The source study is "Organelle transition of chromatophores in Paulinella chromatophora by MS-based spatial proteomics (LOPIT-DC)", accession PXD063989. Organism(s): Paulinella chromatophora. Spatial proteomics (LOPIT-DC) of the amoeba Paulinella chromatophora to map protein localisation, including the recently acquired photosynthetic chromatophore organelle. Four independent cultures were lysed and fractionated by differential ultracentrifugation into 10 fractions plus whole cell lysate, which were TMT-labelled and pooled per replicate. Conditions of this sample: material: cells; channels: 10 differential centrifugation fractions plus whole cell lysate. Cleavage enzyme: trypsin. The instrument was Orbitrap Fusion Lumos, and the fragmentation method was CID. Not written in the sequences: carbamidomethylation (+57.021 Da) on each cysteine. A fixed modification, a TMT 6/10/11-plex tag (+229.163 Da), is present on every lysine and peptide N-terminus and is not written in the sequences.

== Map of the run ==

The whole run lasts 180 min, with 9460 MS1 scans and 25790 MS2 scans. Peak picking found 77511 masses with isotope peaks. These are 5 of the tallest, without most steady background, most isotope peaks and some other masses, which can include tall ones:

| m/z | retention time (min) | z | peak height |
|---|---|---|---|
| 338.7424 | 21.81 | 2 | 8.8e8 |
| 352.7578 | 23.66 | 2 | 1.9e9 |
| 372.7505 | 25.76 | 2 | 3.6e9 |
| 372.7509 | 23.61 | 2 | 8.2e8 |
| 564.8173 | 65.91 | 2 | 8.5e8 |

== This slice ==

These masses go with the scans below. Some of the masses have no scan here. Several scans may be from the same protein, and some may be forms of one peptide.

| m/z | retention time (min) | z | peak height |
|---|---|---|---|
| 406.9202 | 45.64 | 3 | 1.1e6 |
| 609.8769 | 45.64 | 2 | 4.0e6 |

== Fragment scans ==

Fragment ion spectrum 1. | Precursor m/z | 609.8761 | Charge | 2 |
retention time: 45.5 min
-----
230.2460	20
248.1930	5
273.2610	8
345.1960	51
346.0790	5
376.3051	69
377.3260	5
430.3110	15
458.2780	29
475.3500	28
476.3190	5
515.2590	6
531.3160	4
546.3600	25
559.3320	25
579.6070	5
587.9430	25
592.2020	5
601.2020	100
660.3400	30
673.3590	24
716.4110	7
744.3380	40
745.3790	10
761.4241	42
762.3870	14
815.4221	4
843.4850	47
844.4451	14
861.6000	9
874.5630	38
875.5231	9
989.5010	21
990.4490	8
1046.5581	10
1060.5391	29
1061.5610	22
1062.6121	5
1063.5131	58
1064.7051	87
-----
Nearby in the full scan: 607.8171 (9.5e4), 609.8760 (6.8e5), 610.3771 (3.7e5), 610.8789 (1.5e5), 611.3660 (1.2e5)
Putative peptide: DLTNAVK
Match probability: 0.99
Source protein: Small ribosomal subunit protein bS18c (rpl36, B1X3I0, Paulinella chromatophora)
What each peak is:
-----
230.2460	20 unknown
248.1930	5 unknown
273.2610	8 unknown
345.1960	51 b1
346.0790	5 unknown
376.3051	69 unknown
377.3260	5 unknown
430.3110	15 unknown
458.2780	29 b2
475.3500	28 y2
476.3190	5 unknown
515.2590	6 unknown
531.3160	4 a3
546.3600	25 y3
559.3320	25 b3
579.6070	5 unknown
587.9430	25 unknown
592.2020	5 unknown
601.2020	100 unknown
660.3400	30 unknown
673.3590	24 b4
716.4110	7 unknown
744.3380	40 unknown
745.3790	10 unknown
761.4241	42 unknown
762.3870	14 unknown
815.4221	4 unknown
843.4850	47 b6
844.4451	14 unknown
861.6000	9 unknown
874.5630	38 y6
875.5231	9 unknown
989.5010	21 unknown
990.4490	8 unknown
1046.5581	10 unknown
1060.5391	29 unknown
1061.5610	22 unknown
1062.6121	5 unknown
1063.5131	58 unknown
1064.7051	87 unknown
-----

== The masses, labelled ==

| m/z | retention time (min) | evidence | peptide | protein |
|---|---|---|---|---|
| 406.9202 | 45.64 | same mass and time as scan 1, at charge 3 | DLTNAVK | rpl36 |
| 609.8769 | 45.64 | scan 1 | DLTNAVK | rpl36 |